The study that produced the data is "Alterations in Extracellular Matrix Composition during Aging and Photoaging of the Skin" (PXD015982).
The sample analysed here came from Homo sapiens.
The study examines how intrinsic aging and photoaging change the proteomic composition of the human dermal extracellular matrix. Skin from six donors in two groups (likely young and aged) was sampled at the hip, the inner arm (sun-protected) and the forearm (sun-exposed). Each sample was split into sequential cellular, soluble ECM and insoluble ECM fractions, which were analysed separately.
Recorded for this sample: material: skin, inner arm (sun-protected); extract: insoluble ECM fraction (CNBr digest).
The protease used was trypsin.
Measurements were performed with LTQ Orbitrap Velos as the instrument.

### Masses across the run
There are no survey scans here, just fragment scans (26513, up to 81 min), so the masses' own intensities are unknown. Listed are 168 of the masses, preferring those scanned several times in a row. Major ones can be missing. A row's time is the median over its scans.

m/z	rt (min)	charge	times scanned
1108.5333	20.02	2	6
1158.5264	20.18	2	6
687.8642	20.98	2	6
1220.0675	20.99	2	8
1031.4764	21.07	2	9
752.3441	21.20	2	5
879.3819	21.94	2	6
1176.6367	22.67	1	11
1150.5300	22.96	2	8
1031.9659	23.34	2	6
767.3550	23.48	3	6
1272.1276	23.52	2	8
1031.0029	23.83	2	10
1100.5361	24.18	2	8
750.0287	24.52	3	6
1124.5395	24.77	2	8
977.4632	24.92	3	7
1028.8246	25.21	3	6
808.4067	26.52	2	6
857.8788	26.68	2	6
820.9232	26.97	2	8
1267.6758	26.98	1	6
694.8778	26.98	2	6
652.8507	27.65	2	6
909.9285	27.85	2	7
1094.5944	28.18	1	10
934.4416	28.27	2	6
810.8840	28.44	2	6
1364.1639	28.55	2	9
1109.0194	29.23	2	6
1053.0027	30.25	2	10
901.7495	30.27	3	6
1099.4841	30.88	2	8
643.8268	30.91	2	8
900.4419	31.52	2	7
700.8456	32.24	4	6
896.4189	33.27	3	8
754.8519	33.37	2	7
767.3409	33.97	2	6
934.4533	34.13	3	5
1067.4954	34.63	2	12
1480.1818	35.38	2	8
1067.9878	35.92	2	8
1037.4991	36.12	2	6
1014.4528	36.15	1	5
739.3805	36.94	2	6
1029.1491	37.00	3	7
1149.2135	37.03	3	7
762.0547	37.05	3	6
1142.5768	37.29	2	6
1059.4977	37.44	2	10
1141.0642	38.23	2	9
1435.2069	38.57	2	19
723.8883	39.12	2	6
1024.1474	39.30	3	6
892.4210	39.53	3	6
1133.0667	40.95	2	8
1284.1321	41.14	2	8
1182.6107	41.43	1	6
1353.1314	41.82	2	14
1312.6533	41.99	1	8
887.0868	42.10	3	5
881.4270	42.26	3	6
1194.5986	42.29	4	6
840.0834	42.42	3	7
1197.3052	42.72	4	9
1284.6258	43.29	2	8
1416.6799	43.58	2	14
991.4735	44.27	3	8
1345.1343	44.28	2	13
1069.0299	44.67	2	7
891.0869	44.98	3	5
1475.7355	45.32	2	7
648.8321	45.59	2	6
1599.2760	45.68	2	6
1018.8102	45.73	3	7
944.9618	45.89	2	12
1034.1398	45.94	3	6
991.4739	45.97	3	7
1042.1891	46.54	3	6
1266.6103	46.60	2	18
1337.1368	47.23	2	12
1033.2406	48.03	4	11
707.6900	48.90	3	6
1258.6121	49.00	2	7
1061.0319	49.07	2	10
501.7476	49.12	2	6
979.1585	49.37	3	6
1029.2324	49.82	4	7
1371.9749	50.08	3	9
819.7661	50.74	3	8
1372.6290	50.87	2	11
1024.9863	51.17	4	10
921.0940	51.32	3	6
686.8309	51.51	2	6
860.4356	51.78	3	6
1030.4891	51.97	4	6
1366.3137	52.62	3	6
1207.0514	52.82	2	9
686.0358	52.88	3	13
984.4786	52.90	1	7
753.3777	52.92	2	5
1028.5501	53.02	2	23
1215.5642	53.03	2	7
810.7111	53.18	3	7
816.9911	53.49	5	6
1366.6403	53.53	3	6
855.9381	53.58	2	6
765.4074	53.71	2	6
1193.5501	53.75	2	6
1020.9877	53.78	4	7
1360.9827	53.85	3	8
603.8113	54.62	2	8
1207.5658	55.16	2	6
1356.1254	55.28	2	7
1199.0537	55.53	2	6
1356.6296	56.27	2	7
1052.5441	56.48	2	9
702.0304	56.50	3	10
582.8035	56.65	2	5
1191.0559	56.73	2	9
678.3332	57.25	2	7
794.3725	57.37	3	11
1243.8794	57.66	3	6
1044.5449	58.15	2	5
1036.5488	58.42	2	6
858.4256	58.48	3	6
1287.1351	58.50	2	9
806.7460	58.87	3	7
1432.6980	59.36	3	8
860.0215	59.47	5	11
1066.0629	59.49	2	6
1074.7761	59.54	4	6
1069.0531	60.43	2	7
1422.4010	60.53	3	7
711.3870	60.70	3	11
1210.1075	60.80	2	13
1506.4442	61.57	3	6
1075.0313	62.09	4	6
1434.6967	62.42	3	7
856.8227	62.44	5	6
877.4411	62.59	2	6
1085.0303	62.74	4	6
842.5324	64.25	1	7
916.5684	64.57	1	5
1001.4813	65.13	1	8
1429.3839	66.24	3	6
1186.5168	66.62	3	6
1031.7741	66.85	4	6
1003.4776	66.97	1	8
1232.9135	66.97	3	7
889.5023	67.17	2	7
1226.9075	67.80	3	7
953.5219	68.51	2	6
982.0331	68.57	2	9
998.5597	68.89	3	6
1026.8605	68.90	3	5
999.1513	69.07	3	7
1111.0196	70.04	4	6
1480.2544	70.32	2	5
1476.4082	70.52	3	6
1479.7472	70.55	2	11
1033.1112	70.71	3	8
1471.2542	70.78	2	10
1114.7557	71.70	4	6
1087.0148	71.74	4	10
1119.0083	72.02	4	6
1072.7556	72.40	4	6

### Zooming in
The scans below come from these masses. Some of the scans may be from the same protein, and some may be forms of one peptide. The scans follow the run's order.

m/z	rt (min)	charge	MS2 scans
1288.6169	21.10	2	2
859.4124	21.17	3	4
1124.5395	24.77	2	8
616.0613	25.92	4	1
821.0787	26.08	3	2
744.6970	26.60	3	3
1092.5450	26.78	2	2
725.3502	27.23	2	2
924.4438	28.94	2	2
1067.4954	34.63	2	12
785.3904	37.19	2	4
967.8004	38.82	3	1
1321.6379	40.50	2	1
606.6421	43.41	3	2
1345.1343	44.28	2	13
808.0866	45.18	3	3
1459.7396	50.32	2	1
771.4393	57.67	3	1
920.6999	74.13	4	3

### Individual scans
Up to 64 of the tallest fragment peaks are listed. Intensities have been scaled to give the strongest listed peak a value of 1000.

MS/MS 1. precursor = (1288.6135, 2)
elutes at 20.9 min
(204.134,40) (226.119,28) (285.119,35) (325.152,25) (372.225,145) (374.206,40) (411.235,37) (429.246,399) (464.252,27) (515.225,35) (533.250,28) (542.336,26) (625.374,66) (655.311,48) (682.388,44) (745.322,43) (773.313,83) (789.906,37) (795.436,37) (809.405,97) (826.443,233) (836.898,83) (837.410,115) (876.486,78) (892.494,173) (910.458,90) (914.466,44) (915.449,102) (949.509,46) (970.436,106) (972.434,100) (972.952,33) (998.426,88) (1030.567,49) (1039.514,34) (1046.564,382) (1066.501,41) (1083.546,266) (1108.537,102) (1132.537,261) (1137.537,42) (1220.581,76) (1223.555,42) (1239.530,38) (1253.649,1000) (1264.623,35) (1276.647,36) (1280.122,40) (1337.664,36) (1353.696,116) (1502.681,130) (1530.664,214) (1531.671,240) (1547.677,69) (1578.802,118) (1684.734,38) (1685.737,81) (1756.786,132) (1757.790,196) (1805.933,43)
Best match: GDRGENGSPGAPGAP[Oxidation]GHPGPP[Oxidation]GPVGPAGK (40%)
Marked peaks: 204.134 -> y2, 226.119 -> PGA internal, 325.152 -> GPP[Oxidation]G internal, 372.225 -> y4, 429.246 -> y5, 464.252 -> PP[Oxidation]GPV internal, 515.225 -> b5, 533.250 -> PGAP[Oxidation]GH internal, 625.374 -> y7, 682.388 -> y8, 745.322 -> a8, 773.313 -> b8, 789.906 -> y18^2+, 795.436 -> y9, 892.494 -> y10, 949.509 -> y11, 970.436 -> a11, 998.426 -> b11, 1046.564 -> y12, 1223.555 -> b14, 1353.696 -> y15, 1502.681 -> a17, 1530.664 -> b17, 1531.671 -> b17 iso1, 1578.802 -> y18, 1684.734 -> b19

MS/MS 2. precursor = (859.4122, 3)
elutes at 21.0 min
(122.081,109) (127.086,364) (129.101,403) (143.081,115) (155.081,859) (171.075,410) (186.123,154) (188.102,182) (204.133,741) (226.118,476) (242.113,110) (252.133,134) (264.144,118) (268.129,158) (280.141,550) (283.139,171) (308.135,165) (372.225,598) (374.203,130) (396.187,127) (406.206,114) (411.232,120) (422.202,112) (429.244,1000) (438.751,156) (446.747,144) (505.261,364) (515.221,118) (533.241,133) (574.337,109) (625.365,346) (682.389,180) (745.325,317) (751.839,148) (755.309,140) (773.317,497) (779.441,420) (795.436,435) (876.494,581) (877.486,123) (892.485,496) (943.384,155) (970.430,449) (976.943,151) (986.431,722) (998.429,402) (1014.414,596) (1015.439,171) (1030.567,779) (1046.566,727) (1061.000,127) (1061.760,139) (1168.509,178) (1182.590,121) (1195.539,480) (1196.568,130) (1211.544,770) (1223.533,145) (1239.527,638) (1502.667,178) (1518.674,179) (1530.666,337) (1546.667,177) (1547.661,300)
Best match: GDRGENGSP[Oxidation]GAPGAP[Oxidation]GHPGPPGPVGPAGK (25%); else GDRGENGSP[Oxidation]GAPGAPGHP[Oxidation]GPPGPVGPAGK (20%); else GDRGENGSP[Oxidation]GAPGAPGHPGPP[Oxidation]GPVGPAGK (15%); else GDRGENGSPGAP[Oxidation]GAP[Oxidation]GHPGPPGPVGPAGK (5%)
Marked peaks (top candidate): 129.101 -> y1-H2O, 186.123 -> y2-H2O, 204.133 -> y2, 226.118 -> GAP internal, 242.113 -> P[Oxidation]GA internal, 252.133 -> PGP internal, 283.139 -> GAPG internal, 308.135 -> P[Oxidation]GH internal, 372.225 -> y4, 396.187 -> P[Oxidation]GAPG internal, 406.206 -> PGPPG internal, 429.244 -> y5, 438.751 -> y10^2+, 515.221 -> b5, 625.365 -> y7, 682.389 -> y8, 745.325 -> a8, 755.309 -> b8-H2O, 773.317 -> b8, 779.441 -> y9, 876.494 -> y10, 943.384 -> b10, 986.431 -> a11, 1014.414 -> b11, 1030.567 -> y12, 1168.509 -> b13, 1211.544 -> a14, 1239.527 -> b14, 1518.674 -> a17, 1546.667 -> b17, 1547.661 -> b17 iso1

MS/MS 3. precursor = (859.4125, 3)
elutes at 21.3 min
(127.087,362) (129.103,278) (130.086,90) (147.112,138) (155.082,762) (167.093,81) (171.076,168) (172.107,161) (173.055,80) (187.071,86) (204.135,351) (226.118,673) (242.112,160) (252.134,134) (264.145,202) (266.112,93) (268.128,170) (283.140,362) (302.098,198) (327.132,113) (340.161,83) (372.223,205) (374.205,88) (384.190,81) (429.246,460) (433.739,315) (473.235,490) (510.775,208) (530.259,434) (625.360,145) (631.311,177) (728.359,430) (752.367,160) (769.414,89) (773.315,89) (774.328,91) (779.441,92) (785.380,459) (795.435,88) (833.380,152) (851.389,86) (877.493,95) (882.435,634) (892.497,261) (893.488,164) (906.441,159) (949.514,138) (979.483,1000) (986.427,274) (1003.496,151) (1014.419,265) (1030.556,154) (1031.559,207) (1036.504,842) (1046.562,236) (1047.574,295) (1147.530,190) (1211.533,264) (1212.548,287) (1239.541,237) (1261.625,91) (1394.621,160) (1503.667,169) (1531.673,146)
Best match: GDRGENGSP[Oxidation]GAPGAPGHPGPP[Oxidation]GPVGPAGK (35%)
Marked peaks: 129.103 -> y1-H2O, 130.086 -> y1-NH3, 147.112 -> y1, 173.055 -> b2, 204.135 -> y2, 372.223 -> y4, 429.246 -> y5, 625.360 -> y7, 773.315 -> b8, 795.435 -> y9, 892.497 -> y10, 949.514 -> y11, 986.427 -> a11, 1014.419 -> b11, 1046.562 -> y12, 1047.574 -> y12 iso1, 1211.533 -> a14, 1239.541 -> b14

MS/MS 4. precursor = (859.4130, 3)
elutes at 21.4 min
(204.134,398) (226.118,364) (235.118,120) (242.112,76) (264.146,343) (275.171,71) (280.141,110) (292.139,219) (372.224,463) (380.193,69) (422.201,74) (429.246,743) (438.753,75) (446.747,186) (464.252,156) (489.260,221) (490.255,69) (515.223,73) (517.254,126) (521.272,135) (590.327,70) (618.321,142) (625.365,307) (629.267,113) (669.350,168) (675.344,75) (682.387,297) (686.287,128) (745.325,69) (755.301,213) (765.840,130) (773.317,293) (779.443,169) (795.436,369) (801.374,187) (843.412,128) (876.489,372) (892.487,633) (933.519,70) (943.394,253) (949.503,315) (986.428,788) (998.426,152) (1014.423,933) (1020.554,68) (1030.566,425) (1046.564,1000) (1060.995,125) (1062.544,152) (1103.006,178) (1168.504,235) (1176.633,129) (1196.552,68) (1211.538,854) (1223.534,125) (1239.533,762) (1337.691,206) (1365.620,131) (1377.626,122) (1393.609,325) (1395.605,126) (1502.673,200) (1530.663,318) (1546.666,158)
Best match: GDRGENGSP[Oxidation]GAPGAPGHPGPP[Oxidation]GPVGPAGK (55%); else GDRGENGSP[Oxidation]GAPGAPGHP[Oxidation]GPPGPVGPAGK (10%)
Marked peaks (top candidate): 204.134 -> y2, 226.118 -> GAP internal, 235.118 -> HP internal, 242.112 -> P[Oxidation]GA internal, 275.171 -> y3, 292.139 -> PGH internal, 372.224 -> y4, 380.193 -> PGAPG internal, 422.201 -> PGPP[Oxidation]G internal, 429.246 -> y5, 446.747 -> y10^2+, 464.252 -> PP[Oxidation]GPV internal, 515.223 -> b5, 517.254 -> PGAPGH internal, 521.272 -> PP[Oxidation]GPVG internal, 625.365 -> y7, 629.267 -> b6, 669.350 -> y15^2+, 682.387 -> y8, 686.287 -> b7, 745.325 -> a8, 755.301 -> b8-H2O, 765.840 -> b17^2+, 773.317 -> b8, 795.436 -> y9, 892.487 -> y10, 943.394 -> b10, 949.503 -> y11, 986.428 -> a11, 1014.423 -> b11, 1046.564 -> y12, 1103.006 -> b25^2+, 1168.504 -> b13, 1211.538 -> a14, 1239.533 -> b14, 1337.691 -> y15, 1365.620 -> a16, 1393.609 -> b16, 1502.673 -> a17, 1530.663 -> b17

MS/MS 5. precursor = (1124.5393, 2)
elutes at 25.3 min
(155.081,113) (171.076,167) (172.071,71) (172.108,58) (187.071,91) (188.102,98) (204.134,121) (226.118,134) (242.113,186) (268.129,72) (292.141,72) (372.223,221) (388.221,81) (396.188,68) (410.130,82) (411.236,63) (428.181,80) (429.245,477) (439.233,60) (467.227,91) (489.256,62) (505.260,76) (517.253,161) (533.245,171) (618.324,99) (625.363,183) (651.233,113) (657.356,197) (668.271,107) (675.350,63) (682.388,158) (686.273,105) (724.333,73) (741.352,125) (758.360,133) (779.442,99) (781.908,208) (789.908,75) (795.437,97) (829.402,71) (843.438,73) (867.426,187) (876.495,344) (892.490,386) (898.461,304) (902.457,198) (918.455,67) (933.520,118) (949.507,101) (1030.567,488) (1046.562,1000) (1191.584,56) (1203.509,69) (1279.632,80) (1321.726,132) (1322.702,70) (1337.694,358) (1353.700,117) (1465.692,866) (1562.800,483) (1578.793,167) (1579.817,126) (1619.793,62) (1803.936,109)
Best match: GENGSP[Oxidation]GAPGAPGHPGPP[Oxidation]GPVGPAGK (40%); else GENGSP[Oxidation]GAPGAPGHP[Oxidation]GPPGPVGPAGK (15%); else GENGSP[Oxidation]GAPGAP[Oxidation]GHPGPPGPVGPAGK (15%)
Marked peaks (top candidate): 155.081 -> PG internal, 171.076 -> P[Oxidation]G internal, 172.071 -> NG internal, 187.071 -> b2, 204.134 -> y2, 226.118 -> GAP internal, 242.113 -> P[Oxidation]GA internal, 268.129 -> GPP[Oxidation] internal, 292.141 -> PGH internal, 372.223 -> y4, 396.188 -> P[Oxidation]GAPG internal, 429.245 -> y5, 467.227 -> P[Oxidation]GAPGA internal, 517.253 -> PGAPGH internal, 625.363 -> y7, 668.271 -> b8-H2O, 682.388 -> y8, 686.273 -> b8, 781.908 -> y18^2+, 795.437 -> y9, 892.490 -> y10, 902.457 -> y21^2+, 949.507 -> y11, 1046.562 -> y12, 1337.694 -> y15, 1562.800 -> y18

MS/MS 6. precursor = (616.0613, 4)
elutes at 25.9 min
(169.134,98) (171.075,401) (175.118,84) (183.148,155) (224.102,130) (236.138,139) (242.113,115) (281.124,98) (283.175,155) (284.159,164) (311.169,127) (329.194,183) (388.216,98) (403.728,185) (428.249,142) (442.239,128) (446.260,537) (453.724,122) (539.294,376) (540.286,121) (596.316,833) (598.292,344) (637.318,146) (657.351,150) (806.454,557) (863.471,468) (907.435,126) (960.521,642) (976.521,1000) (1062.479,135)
Best match: GPVGPSGPP[Oxidation]GKDGTSGHPGPIGPP[Oxidation]GPR (20%); else GPVGPSGPPGKDGTSGHP[Oxidation]GPIGPP[Oxidation]GPR (15%)
Marked peaks (top candidate): 171.075 -> P[Oxidation]G internal, 175.118 -> y1, 224.102 -> GPS-H2O internal, 236.138 -> b3-H2O, 242.113 -> GPS internal, 283.175 -> a4, 311.169 -> b4, 329.194 -> y3, 403.728 -> y8^2+, 442.239 -> y4, 539.294 -> y5, 596.316 -> y6, 637.318 -> y20^3+, 806.454 -> y8, 863.471 -> y9, 960.521 -> y10

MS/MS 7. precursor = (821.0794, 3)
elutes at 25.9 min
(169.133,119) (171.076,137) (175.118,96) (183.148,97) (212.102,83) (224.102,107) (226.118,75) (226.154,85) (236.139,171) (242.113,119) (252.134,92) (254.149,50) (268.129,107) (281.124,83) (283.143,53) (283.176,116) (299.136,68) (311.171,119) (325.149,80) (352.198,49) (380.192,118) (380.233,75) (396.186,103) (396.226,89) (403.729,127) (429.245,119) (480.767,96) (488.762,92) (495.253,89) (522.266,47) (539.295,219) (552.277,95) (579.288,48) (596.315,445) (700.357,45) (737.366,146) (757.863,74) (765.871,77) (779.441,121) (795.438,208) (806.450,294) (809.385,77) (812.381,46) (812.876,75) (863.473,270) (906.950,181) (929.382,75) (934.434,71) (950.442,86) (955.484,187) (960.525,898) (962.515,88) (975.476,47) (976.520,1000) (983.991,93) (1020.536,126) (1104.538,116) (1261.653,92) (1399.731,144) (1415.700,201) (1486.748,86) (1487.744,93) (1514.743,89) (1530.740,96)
Best match: GPVGPSGPP[Oxidation]GKDGTSGHPGPIGPP[Oxidation]GPR (30%); else GPVGPSGPPGKDGTSGHP[Oxidation]GPIGPP[Oxidation]GPR (30%)
Marked peaks (top candidate): 171.076 -> P[Oxidation]G internal, 175.118 -> y1, 224.102 -> GPS-H2O internal, 226.154 -> a3, 236.139 -> b3-H2O, 242.113 -> GPS internal, 252.134 -> PGP internal, 254.149 -> b3, 268.129 -> GPP[Oxidation] internal, 283.176 -> a4, 299.136 -> GPSG internal, 311.171 -> b4, 325.149 -> GPP[Oxidation]G internal, 396.226 -> PP[Oxidation]GK internal, 403.729 -> y8^2+, 480.767 -> y10^2+, 495.253 -> b6, 522.266 -> y5-NH3, 539.295 -> y5, 552.277 -> b7, 579.288 -> y6-NH3, 596.315 -> y6, 700.357 -> y15^2+, 757.863 -> y16^2+, 806.450 -> y8, 863.473 -> y9, 906.950 -> y19^2+, 955.484 -> y20^2+, 960.525 -> y10, 975.476 -> y21-NH3^2+, 983.991 -> y21^2+, 1104.538 -> y24^2+, 1514.743 -> y16

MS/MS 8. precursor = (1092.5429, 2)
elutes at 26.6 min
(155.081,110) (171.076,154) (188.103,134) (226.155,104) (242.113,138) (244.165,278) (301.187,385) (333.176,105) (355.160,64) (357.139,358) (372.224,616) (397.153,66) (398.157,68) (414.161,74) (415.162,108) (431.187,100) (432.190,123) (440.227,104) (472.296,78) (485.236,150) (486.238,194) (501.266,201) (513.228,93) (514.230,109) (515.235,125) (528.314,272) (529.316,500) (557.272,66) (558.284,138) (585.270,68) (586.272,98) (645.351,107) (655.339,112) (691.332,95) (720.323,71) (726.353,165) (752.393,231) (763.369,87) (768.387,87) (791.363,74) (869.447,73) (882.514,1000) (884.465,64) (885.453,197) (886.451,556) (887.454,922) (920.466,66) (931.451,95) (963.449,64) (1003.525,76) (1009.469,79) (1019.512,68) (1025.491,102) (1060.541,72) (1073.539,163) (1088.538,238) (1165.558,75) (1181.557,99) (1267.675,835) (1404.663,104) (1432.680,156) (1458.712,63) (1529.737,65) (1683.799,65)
Best match: GETGPAGRPGEVGPP[Oxidation]GPPGPAGEK (30%); else GETGPAGRP[Oxidation]GEVGPPGPPGPAGEK (5%)
Marked peaks (top candidate): 333.176 -> y3, 485.236 -> a6, 501.266 -> y5, 513.228 -> b6, 558.284 -> y6, 655.339 -> y7, 726.353 -> b8, 752.393 -> y8, 920.466 -> y20^2+, 1009.469 -> b11, 1019.512 -> y11, 1165.558 -> b13, 1432.680 -> b16, 1458.712 -> y16, 1529.737 -> b17, 1683.799 -> b19

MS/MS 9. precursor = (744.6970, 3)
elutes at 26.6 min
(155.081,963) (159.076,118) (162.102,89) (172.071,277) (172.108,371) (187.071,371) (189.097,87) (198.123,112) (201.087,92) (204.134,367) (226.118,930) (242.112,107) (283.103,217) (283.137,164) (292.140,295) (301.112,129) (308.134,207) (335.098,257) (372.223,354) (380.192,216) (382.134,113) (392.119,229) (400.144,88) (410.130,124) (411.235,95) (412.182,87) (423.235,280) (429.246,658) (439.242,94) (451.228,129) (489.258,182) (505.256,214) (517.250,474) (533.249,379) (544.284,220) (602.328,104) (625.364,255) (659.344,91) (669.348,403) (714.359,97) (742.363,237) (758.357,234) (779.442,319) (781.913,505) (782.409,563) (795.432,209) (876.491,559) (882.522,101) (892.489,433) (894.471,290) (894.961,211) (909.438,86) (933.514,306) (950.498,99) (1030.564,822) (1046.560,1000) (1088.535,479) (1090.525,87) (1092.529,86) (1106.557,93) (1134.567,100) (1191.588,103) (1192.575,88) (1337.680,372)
Best match: GENGSPGAPGAPGHP[Oxidation]GPPGPVGPAGK (35%); else GENGSPGAPGAP[Oxidation]GHPGPPGPVGPAGK (35%)
Marked peaks (top candidate): 159.076 -> a2, 187.071 -> b2, 204.134 -> y2, 226.118 -> PGA internal, 242.112 -> GSP internal, 283.103 -> b3-H2O, 283.137 -> GAPG internal, 292.140 -> PGH internal, 301.112 -> b3, 308.134 -> GHP[Oxidation] internal, 372.223 -> y4, 380.192 -> PGAPG internal, 429.246 -> y5, 451.228 -> PGAPGA internal, 517.250 -> PGAPGH internal, 625.364 -> y7, 669.348 -> y15^2+, 779.442 -> y9, 781.913 -> y18^2+, 782.409 -> y18^2+ iso1, 876.491 -> y10, 894.471 -> y21^2+, 933.514 -> y11, 1046.560 -> y12, 1337.680 -> y15

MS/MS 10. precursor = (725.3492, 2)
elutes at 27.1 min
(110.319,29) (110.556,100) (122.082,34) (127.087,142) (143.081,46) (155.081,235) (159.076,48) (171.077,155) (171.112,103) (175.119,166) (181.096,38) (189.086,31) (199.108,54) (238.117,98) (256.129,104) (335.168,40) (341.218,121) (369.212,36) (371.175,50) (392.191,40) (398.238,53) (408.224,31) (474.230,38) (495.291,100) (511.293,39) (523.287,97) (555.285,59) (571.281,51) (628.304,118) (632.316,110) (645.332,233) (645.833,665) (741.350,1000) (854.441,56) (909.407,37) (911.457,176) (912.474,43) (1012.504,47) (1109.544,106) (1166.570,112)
Best match: GEPGPTGLP[Oxidation]GPP[Oxidation]GER (75%)
Marked peaks: 127.087 -> PG-CO internal, 143.081 -> P[Oxidation]G-CO internal, 155.081 -> PG internal, 159.076 -> a2, 171.077 -> P[Oxidation]G internal, 171.112 -> GL internal, 175.119 -> y1, 181.096 -> PT-H2O internal, 199.108 -> PT internal, 256.129 -> a3, 369.212 -> PTGL internal, 371.175 -> y7^2+, 474.230 -> y4, 523.287 -> PGPTGL internal, 555.285 -> y11^2+, 571.281 -> y5, 628.304 -> y6, 632.316 -> y13^2+, 741.350 -> y7, 854.441 -> y8, 911.457 -> y9, 1012.504 -> y10, 1109.544 -> y11, 1166.570 -> y12

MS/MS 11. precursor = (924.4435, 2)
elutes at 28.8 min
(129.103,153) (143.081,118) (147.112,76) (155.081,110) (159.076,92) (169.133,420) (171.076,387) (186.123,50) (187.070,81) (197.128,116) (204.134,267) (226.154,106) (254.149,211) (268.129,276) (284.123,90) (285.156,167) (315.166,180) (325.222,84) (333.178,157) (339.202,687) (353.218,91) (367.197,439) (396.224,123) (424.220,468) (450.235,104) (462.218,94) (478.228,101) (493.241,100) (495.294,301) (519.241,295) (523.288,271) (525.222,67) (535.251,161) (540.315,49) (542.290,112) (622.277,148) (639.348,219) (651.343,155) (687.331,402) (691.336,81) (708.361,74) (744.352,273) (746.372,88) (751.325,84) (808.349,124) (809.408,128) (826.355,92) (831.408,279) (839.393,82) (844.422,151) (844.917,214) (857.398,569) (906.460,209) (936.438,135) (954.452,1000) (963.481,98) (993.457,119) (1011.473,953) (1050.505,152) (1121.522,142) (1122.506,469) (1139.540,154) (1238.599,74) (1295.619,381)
Best match: GEP[Oxidation]GPVGVQGPP[Oxidation]GPAGEEGK (70%)
Marked peaks: 129.103 -> y1-H2O, 143.081 -> P[Oxidation]G-CO internal, 147.112 -> y1, 155.081 -> GP internal, 159.076 -> a2, 169.133 -> PV-CO internal, 171.076 -> P[Oxidation]G internal, 186.123 -> y2-H2O, 187.070 -> b2, 197.128 -> PV internal, 204.134 -> y2, 254.149 -> GPV internal, 268.129 -> P[Oxidation]GP internal, 285.156 -> GVQ internal, 315.166 -> y3-H2O, 333.178 -> y3, 353.218 -> PVGV internal, 367.197 -> P[Oxidation]GPV internal, 424.220 -> P[Oxidation]GPVG internal, 462.218 -> y4, 493.241 -> PP[Oxidation]GPAG internal, 519.241 -> y5, 523.288 -> P[Oxidation]GPVGV internal, 535.251 -> b6-H2O, 687.331 -> y7, 691.336 -> b8-H2O, 744.352 -> y8, 746.372 -> y16^2+, 831.408 -> y18^2+, 839.393 -> y9-H2O, 857.398 -> y9, 936.438 -> y10-H2O, 954.452 -> y10, 993.457 -> y11-H2O, 1011.473 -> y11, 1121.522 -> y12-H2O, 1122.506 -> y12-NH3, 1139.540 -> y12, 1238.599 -> y13, 1295.619 -> y14

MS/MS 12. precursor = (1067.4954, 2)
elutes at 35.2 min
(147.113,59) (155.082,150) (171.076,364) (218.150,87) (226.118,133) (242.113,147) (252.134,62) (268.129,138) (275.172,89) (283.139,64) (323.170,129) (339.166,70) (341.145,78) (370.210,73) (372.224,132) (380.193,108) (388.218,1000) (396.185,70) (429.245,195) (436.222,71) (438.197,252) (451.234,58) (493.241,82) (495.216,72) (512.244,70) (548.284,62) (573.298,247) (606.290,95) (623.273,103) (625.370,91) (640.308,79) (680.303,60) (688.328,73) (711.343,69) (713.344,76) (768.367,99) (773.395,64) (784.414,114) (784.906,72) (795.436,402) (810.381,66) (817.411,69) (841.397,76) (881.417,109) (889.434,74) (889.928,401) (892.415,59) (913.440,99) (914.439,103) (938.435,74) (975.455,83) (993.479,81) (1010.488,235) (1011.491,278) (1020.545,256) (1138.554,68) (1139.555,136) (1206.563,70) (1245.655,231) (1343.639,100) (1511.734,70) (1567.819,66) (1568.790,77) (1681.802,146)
Best match: GEPGPP[Oxidation]GP[Oxidation]AGFAGPPGADGQP[Oxidation]GAK (25%); else GEP[Oxidation]GPP[Oxidation]GPAGFAGPPGADGQP[Oxidation]GAK (10%)
Marked peaks (top candidate): 147.113 -> y1, 218.150 -> y2, 226.118 -> AGP internal, 242.113 -> GP[Oxidation]A internal, 252.134 -> PGP internal, 268.129 -> GPP[Oxidation] internal, 275.172 -> y3, 323.170 -> AGPP internal, 341.145 -> b4, 370.210 -> y4-H2O, 388.218 -> y4, 438.197 -> b5, 495.216 -> PPGADG internal, 573.298 -> y6, 688.328 -> y7, 913.440 -> y10, 914.439 -> y10 iso1, 1010.488 -> y11, 1011.491 -> y11 iso1, 1138.554 -> y13

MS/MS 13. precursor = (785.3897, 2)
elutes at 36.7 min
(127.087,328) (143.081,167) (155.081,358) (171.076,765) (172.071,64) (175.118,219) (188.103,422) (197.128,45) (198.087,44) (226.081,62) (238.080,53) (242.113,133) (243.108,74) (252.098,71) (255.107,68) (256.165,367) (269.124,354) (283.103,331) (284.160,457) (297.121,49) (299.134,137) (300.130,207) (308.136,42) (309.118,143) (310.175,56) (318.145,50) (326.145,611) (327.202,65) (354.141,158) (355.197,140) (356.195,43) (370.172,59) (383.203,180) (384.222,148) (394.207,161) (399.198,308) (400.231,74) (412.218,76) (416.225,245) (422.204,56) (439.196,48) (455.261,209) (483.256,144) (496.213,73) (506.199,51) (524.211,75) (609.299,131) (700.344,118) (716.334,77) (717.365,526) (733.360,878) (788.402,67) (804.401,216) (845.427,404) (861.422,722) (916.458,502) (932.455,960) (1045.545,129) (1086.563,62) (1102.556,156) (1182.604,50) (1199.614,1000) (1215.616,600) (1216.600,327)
Best match: GANGAPGIAGAP[Oxidation]GFP[Oxidation]GAR (70%)
Marked peaks: 175.118 -> y1, 226.081 -> b3-NH3, 242.113 -> GAP[Oxidation] internal, 243.108 -> b3, 283.103 -> b4-NH3, 299.134 -> GAP[Oxidation]G internal, 300.130 -> b4, 318.145 -> P[Oxidation]GF internal, 354.141 -> b5-NH3, 399.198 -> y4-NH3, 416.225 -> y4, 716.334 -> y7-NH3, 733.360 -> y7, 804.401 -> y8, 861.422 -> y9, 932.455 -> y10, 1045.545 -> y11, 1102.556 -> y12, 1199.614 -> y13

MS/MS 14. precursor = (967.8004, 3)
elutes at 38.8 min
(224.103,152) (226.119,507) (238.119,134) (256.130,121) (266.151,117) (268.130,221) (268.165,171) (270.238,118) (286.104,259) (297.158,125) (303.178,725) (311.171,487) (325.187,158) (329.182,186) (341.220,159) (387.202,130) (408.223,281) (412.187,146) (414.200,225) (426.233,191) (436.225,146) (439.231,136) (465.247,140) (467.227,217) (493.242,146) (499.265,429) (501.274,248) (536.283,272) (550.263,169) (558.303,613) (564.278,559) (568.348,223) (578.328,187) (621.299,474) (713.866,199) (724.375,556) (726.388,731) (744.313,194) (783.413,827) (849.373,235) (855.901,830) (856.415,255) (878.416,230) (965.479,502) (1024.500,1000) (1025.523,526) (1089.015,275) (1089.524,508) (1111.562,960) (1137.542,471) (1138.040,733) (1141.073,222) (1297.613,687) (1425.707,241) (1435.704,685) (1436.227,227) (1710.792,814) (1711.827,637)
Best match: GLTGPIGP[Oxidation]P[Oxidation]GP[Oxidation]AGAP[Oxidation]GDKGESGPSGPAGPTGAR (30%); else GLTGP[Oxidation]IGP[Oxidation]P[Oxidation]GPAGAP[Oxidation]GDKGESGPSGPAGPTGAR (5%)
Marked peaks (top candidate): 226.119 -> GPA internal, 238.119 -> TGP-H2O internal, 256.130 -> TGP internal, 268.165 -> GPI internal, 286.104 -> P[Oxidation]GD internal, 303.178 -> y3, 311.171 -> b4-H2O, 325.187 -> GPIG internal, 329.182 -> b4, 387.202 -> y4-NH3, 408.223 -> b5-H2O, 414.200 -> P[Oxidation]GDK internal, 426.233 -> b5, 467.227 -> PSGPAG internal, 501.274 -> y5, 558.303 -> y6, 578.328 -> b7-H2O, 726.388 -> y8, 783.413 -> y9, 855.901 -> y19^2+, 1024.500 -> y12, 1111.562 -> y13, 1297.613 -> y15, 1425.707 -> y16, 1710.792 -> y19

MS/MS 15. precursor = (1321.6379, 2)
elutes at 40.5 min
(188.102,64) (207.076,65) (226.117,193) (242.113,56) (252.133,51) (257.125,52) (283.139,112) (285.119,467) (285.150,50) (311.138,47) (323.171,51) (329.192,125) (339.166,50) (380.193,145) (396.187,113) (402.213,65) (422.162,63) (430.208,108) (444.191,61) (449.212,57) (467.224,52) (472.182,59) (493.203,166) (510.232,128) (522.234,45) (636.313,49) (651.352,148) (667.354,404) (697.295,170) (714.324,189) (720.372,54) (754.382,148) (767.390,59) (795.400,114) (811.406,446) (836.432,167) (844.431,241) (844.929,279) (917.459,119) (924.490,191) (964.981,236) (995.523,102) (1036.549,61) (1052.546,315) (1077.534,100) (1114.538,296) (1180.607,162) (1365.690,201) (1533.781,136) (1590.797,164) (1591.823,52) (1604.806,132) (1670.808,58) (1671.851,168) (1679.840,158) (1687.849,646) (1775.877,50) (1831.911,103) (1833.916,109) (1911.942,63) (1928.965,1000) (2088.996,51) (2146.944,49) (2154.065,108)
Best match: GFP[Oxidation]GNPGAPGSPGPAGQQGAIGSP[Oxidation]GPAGPR (65%)
Marked peaks: 226.117 -> PGA internal, 242.113 -> PGS internal, 252.133 -> PGP internal, 257.125 -> QQ internal, 283.139 -> GAPG internal, 285.119 -> P[Oxidation]GN internal, 323.171 -> PGAP internal, 329.192 -> y3, 339.166 -> PGSP internal, 380.193 -> PGAPG internal, 396.187 -> PGSPG internal, 467.224 -> PGAPGS internal, 472.182 -> b5-NH3, 510.232 -> P[Oxidation]GNPGA internal, 667.354 -> y7, 697.295 -> b8-NH3, 714.324 -> b8, 754.382 -> y8, 767.390 -> y17^2+, 811.406 -> y9, 844.431 -> y19^2+, 844.929 -> y19^2+ iso1, 924.490 -> y10, 964.981 -> y22^2+, 995.523 -> y11, 1052.546 -> y12, 1077.534 -> y25^2+, 1180.607 -> y13, 1365.690 -> y15, 1533.781 -> y17, 1590.797 -> y18, 1670.808 -> y19-NH3, 1687.849 -> y19, 1831.911 -> y21, 1911.942 -> y22-NH3, 1928.965 -> y22, 2088.996 -> b24, 2154.065 -> y25

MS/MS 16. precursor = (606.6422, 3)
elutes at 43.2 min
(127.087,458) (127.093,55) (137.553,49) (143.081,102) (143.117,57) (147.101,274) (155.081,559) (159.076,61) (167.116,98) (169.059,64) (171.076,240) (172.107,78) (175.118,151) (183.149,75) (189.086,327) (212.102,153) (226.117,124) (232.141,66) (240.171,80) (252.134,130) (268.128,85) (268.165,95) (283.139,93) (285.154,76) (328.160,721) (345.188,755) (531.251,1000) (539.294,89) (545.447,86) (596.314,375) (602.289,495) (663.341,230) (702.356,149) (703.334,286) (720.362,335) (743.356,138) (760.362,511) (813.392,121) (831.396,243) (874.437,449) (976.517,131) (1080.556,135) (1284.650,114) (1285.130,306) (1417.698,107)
Best match: GPP[Oxidation]GPQGLPGLAGTAGEP[Oxidation]GR (55%)
Marked peaks: 127.087 -> a2, 143.081 -> P[Oxidation]G-CO internal, 155.081 -> b2, 159.076 -> GT internal, 171.076 -> P[Oxidation]G internal, 175.118 -> y1, 226.117 -> PQ internal, 232.141 -> y2, 268.128 -> b3, 268.165 -> GLP internal, 283.139 -> GPQ internal, 328.160 -> y3-NH3, 345.188 -> y3, 531.251 -> y5, 602.289 -> y6, 702.356 -> b8-H2O, 703.334 -> y7, 720.362 -> b8, 760.362 -> y8, 813.392 -> y9-H2O, 831.396 -> y9, 874.437 -> b10, 1080.556 -> y12-H2O

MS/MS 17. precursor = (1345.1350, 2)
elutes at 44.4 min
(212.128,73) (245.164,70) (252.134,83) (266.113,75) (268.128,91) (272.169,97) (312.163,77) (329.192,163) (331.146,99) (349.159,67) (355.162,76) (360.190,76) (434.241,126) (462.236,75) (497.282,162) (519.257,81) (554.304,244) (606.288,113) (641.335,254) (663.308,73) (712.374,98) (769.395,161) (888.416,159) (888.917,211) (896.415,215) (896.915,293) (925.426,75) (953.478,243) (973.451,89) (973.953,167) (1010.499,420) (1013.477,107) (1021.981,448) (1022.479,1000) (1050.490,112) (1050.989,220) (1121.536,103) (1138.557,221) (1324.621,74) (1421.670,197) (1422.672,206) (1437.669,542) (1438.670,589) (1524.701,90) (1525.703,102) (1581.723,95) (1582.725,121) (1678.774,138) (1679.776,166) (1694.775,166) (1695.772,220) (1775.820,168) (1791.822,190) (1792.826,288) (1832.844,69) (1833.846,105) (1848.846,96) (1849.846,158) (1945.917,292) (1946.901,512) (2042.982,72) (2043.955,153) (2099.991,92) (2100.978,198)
Best match: no confident match

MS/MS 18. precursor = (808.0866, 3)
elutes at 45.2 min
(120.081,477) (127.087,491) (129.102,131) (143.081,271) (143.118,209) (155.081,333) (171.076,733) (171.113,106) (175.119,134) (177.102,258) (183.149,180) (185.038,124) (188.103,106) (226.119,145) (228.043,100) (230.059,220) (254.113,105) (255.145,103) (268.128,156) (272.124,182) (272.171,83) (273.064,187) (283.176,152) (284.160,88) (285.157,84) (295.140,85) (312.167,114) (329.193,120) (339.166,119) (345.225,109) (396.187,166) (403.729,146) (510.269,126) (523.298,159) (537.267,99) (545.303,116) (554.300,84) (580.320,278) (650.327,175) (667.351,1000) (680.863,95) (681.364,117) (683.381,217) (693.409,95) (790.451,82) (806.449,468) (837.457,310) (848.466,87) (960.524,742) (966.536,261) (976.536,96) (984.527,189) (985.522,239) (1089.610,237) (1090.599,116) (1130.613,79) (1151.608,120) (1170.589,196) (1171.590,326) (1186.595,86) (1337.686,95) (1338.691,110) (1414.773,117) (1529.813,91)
Best match: GPPGSAGAP[Oxidation]GKDGLNGLPGP[Oxidation]IGPPGPR (35%); else GPPGSAGAP[Oxidation]GKDGLNGLP[Oxidation]GPIGPPGPR (20%); else GPP[Oxidation]GSAGAPGKDGLNGLPGP[Oxidation]IGPPGPR (5%)
Marked peaks (top candidate): 127.087 -> a2, 155.081 -> b2, 175.119 -> y1, 255.145 -> y2-NH3, 268.128 -> PGP[Oxidation] internal, 272.171 -> y2, 284.160 -> GP[Oxidation]I internal, 285.157 -> GLN internal, 312.167 -> y3-NH3, 329.193 -> y3, 339.166 -> PPGS internal, 396.187 -> b5, 403.729 -> y8^2+, 523.298 -> y5, 580.320 -> y6, 693.409 -> y7, 806.449 -> y8, 960.524 -> y10, 1414.773 -> y15, 1529.813 -> y16

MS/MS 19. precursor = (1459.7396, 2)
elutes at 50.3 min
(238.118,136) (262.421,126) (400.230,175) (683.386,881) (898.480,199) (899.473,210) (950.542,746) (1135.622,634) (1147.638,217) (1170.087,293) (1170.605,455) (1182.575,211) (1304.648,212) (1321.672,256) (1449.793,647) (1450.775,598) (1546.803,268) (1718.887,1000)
Best match: GPTGPIGPP[Oxidation]GPAGQPGDKGEGGAPGLP[Oxidation]GIAGPR (35%)
Marked peaks: 238.118 -> b3-H2O, 400.230 -> y4, 683.386 -> y7, 950.542 -> y10, 1135.622 -> y13, 1170.087 -> y26^2+, 1182.575 -> b14-H2O, 1304.648 -> y15-NH3, 1321.672 -> y15, 1449.793 -> y16, 1546.803 -> y17-H2O, 1718.887 -> y19

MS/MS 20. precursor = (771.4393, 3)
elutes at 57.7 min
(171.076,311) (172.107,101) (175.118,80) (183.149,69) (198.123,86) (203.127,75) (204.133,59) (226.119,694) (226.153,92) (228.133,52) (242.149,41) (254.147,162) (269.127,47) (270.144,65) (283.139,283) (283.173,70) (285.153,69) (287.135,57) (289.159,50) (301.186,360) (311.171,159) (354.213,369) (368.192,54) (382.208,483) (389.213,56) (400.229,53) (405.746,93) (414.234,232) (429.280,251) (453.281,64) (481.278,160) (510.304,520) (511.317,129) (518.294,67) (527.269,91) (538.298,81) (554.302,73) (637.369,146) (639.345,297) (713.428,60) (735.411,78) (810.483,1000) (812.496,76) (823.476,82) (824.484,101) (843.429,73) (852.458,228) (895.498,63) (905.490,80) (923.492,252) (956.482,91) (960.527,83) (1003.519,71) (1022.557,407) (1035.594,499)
Best match: GVPGVGGLGVSAGAVVPQPGAGVKPGK (90%)
Marked peaks: 204.133 -> y2, 226.119 -> PGA internal, 226.153 -> a3, 228.133 -> GGL internal, 254.147 -> b3, 283.139 -> QPG internal, 285.153 -> GGLG internal, 287.135 -> SAGA internal, 301.186 -> y3, 311.171 -> b4, 368.192 -> PGVGG internal, 382.208 -> PGAGV internal, 405.746 -> y9^2+, 429.280 -> y4, 481.278 -> PGVGGL internal, 510.304 -> PGAGVK internal, 511.317 -> y5-NH3, 518.294 -> y11^2+, 637.369 -> b8, 713.428 -> y8, 810.483 -> y9, 1035.594 -> y11

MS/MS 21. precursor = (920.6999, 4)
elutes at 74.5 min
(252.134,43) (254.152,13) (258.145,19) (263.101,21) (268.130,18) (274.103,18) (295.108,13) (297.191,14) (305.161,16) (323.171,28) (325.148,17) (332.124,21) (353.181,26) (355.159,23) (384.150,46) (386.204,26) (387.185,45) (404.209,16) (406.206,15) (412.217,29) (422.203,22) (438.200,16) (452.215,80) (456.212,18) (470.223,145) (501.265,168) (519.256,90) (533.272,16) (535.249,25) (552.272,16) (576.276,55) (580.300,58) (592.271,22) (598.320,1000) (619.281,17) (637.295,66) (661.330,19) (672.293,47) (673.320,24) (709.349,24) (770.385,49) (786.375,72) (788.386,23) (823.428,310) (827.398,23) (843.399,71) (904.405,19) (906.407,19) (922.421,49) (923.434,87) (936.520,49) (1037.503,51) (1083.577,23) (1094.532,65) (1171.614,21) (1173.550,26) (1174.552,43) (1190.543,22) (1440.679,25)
Best match: TGDAGPVGPP[Oxidation]GPPGPP[Oxidation]GPPGPPSAGFDFSFLPQPPQEK (25%); else TGDAGPVGPP[Oxidation]GPPGPPGPP[Oxidation]GPPSAGFDFSFLPQPPQEK (5%)
Marked peaks (top candidate): 252.134 -> GPP internal, 254.152 -> GPV internal, 258.145 -> y2-H2O, 263.101 -> FD internal, 268.130 -> GPP[Oxidation] internal, 274.103 -> b3, 323.171 -> PQP internal, 325.148 -> GPP[Oxidation]G internal, 353.181 -> PPSA internal, 355.159 -> PQE internal, 384.150 -> b5-H2O, 386.204 -> y3-H2O, 387.185 -> y3-NH3, 404.209 -> y3, 412.217 -> y7^2+, 422.203 -> P[Oxidation]GPPG internal, 452.215 -> PPQE internal, 501.265 -> y4, 519.256 -> PP[Oxidation]GPPG internal, 533.272 -> PPGPPS internal, 580.300 -> y5-H2O, 598.320 -> y5, 637.295 -> b8-H2O, 709.349 -> y6-NH3, 823.428 -> y7, 904.405 -> b11-H2O, 922.421 -> b11, 936.520 -> y8, 1083.577 -> y9, 1173.550 -> b14, 1440.679 -> b17

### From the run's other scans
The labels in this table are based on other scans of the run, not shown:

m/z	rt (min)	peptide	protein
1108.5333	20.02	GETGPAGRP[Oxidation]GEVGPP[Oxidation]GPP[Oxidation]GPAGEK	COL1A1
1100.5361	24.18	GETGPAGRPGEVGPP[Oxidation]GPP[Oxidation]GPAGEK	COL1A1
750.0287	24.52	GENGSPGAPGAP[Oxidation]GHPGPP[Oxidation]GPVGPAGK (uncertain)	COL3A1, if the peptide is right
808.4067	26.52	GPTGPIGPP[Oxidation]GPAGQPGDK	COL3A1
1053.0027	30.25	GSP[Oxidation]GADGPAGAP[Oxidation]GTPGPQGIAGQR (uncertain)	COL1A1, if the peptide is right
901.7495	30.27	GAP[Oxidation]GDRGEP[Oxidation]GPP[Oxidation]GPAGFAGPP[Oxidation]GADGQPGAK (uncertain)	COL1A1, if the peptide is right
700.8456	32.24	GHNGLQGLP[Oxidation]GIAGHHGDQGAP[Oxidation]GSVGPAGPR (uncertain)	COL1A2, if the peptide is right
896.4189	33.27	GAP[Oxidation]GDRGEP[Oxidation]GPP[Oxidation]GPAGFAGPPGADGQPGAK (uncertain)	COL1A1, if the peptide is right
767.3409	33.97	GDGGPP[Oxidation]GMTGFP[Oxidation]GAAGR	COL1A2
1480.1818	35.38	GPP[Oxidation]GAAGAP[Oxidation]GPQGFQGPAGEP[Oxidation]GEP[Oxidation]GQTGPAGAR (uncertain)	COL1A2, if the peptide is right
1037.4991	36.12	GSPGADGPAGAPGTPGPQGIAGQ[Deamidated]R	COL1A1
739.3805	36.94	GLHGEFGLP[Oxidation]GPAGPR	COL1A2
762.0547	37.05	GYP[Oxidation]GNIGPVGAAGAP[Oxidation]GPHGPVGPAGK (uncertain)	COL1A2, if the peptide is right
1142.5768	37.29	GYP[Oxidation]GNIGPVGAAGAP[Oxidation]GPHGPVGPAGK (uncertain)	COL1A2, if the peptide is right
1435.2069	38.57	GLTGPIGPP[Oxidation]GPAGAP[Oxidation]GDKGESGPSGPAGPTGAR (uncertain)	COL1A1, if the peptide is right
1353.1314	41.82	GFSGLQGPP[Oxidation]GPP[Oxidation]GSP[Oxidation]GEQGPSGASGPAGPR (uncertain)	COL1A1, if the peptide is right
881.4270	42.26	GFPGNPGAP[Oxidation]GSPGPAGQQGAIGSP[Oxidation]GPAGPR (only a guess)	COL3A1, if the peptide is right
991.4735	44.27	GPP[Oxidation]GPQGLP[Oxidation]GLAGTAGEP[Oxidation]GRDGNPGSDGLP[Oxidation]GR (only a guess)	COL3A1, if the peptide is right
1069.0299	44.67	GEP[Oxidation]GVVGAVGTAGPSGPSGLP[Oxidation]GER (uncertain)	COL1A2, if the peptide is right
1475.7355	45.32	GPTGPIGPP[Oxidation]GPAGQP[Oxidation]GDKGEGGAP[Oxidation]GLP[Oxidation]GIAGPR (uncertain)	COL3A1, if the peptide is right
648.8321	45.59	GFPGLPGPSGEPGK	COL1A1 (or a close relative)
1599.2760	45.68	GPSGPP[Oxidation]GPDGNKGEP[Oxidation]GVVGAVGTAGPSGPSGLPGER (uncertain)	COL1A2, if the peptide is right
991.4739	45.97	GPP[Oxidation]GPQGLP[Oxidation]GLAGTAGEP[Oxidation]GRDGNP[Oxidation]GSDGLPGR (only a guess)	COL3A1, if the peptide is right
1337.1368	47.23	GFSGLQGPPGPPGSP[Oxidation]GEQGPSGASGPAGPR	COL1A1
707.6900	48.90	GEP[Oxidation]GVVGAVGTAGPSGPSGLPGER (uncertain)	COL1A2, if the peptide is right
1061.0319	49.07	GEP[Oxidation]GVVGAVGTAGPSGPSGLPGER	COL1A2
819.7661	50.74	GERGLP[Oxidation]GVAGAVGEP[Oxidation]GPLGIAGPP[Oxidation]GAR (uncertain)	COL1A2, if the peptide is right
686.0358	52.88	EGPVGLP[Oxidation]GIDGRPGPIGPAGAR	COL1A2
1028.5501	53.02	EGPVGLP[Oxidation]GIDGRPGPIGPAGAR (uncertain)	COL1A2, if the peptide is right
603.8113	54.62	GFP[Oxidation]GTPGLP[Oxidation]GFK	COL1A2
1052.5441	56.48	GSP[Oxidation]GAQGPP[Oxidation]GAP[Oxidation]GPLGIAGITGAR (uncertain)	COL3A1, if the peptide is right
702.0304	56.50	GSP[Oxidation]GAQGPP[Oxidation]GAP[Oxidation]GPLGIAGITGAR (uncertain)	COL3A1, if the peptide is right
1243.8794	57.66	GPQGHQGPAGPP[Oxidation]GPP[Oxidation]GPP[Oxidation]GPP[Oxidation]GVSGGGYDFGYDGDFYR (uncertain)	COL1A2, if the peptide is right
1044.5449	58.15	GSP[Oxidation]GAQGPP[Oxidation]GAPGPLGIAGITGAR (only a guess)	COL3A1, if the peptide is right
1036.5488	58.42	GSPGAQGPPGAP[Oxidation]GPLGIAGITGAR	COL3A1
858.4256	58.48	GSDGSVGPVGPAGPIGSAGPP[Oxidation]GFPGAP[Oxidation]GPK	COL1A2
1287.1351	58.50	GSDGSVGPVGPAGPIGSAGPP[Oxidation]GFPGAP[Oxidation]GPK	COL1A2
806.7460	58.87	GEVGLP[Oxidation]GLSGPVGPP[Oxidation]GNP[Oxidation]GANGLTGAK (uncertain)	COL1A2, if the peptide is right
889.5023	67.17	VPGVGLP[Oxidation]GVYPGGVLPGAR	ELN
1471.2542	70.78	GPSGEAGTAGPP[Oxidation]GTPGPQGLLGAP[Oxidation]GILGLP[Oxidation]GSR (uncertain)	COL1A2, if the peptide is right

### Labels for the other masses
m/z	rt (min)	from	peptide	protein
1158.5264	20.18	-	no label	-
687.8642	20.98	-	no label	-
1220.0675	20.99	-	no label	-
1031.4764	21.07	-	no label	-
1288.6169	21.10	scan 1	GDRGENGSPGAPGAP[Oxidation]GHPGPP[Oxidation]GPVGPAGK (only a guess)	COL3A1, if the peptide is right
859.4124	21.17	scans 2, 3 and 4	GDRGENGSP[Oxidation]GAPGAPGHPGPP[Oxidation]GPVGPAGK (uncertain)	COL3A1, if the peptide is right
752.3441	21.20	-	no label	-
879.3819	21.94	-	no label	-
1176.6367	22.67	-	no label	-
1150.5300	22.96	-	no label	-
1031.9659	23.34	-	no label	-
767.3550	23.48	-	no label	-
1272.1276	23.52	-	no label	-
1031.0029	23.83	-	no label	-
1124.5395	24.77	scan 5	GENGSP[Oxidation]GAPGAPGHPGPP[Oxidation]GPVGPAGK (only a guess)	COL3A1, if the peptide is right
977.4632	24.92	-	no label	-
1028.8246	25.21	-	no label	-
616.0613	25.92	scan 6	GPVGPSGPP[Oxidation]GKDGTSGHPGPIGPP[Oxidation]GPR (only a guess)	COL3A1, if the peptide is right
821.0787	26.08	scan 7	GPVGPSGPP[Oxidation]GKDGTSGHPGPIGPP[Oxidation]GPR (only a guess)	COL3A1, if the peptide is right
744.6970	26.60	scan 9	GENGSPGAPGAPGHP[Oxidation]GPPGPVGPAGK (only a guess)	COL3A1, if the peptide is right
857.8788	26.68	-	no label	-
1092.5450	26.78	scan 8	GETGPAGRPGEVGPP[Oxidation]GPPGPAGEK (only a guess)	COL1A1, if the peptide is right
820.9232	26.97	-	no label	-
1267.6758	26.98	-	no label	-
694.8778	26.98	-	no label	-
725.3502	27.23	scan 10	GEPGPTGLP[Oxidation]GPP[Oxidation]GER (uncertain)	COL1A1, if the peptide is right
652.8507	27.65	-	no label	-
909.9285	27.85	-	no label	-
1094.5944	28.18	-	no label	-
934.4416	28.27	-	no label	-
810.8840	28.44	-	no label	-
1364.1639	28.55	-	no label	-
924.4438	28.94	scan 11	GEP[Oxidation]GPVGVQGPP[Oxidation]GPAGEEGK (uncertain)	COL1A1, if the peptide is right
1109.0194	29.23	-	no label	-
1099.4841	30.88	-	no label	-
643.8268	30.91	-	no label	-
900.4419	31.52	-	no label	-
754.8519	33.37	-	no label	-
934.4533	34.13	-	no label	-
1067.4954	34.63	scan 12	GEPGPP[Oxidation]GP[Oxidation]AGFAGPPGADGQP[Oxidation]GAK (only a guess)	COL1A1, if the peptide is right
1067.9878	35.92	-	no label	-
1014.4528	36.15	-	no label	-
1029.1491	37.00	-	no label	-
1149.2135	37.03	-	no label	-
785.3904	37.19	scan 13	GANGAPGIAGAP[Oxidation]GFP[Oxidation]GAR (uncertain)	COL1A1, if the peptide is right
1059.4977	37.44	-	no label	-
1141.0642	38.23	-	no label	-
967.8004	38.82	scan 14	GLTGPIGP[Oxidation]P[Oxidation]GP[Oxidation]AGAP[Oxidation]GDKGESGPSGPAGPTGAR (only a guess)	COL1A1, if the peptide is right
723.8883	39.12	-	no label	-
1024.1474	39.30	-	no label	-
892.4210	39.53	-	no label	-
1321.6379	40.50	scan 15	GFP[Oxidation]GNPGAPGSPGPAGQQGAIGSP[Oxidation]GPAGPR (uncertain)	COL3A1, if the peptide is right
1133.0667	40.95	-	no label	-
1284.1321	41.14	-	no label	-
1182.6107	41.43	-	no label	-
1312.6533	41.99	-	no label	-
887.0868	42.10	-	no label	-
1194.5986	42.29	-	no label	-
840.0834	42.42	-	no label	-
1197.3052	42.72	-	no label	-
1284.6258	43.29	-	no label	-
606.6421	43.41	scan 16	GPP[Oxidation]GPQGLPGLAGTAGEP[Oxidation]GR (uncertain)	COL3A1, if the peptide is right
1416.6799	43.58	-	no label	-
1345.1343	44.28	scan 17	no label	-
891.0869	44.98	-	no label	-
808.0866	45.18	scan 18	GPPGSAGAP[Oxidation]GKDGLNGLPGP[Oxidation]IGPPGPR (only a guess)	COL1A1, if the peptide is right
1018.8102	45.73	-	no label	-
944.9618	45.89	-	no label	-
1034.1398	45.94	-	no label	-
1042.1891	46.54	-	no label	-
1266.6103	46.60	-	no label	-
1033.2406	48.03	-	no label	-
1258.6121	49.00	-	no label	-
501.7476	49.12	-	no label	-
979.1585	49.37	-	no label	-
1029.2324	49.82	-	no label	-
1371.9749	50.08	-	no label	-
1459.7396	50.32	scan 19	GPTGPIGPP[Oxidation]GPAGQPGDKGEGGAPGLP[Oxidation]GIAGPR (only a guess)	COL3A1, if the peptide is right
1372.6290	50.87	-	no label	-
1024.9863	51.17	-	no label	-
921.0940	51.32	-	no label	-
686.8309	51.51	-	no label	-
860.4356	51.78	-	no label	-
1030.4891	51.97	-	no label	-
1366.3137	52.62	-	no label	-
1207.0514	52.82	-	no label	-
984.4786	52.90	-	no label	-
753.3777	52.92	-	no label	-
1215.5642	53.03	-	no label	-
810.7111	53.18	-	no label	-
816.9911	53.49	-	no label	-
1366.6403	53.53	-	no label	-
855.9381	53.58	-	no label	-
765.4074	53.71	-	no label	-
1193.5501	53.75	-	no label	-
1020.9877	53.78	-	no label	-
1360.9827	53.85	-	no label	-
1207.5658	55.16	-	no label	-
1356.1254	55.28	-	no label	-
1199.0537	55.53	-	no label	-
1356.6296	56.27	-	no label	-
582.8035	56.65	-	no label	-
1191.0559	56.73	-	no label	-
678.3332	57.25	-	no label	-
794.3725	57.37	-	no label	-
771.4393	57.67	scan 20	GVPGVGGLGVSAGAVVPQPGAGVKPGK	ELN
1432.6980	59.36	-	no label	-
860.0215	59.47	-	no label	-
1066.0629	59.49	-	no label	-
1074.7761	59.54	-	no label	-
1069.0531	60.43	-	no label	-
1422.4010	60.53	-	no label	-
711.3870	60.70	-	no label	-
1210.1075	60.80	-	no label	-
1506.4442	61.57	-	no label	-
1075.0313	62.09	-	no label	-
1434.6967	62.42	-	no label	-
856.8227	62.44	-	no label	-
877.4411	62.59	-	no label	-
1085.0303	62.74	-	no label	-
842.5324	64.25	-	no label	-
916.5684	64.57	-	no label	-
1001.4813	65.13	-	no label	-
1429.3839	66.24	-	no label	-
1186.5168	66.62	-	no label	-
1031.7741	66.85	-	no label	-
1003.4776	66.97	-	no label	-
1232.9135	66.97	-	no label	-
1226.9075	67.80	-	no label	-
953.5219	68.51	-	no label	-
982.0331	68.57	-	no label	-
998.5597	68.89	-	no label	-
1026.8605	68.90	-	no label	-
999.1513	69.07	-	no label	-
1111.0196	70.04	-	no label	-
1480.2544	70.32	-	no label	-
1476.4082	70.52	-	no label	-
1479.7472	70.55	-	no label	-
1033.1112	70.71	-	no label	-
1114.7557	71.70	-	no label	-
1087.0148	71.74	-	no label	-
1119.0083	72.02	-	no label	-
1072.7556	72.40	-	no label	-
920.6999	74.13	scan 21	TGDAGPVGPP[Oxidation]GPPGPP[Oxidation]GPPGPPSAGFDFSFLPQPPQEK (only a guess)	COL1A1, if the peptide is right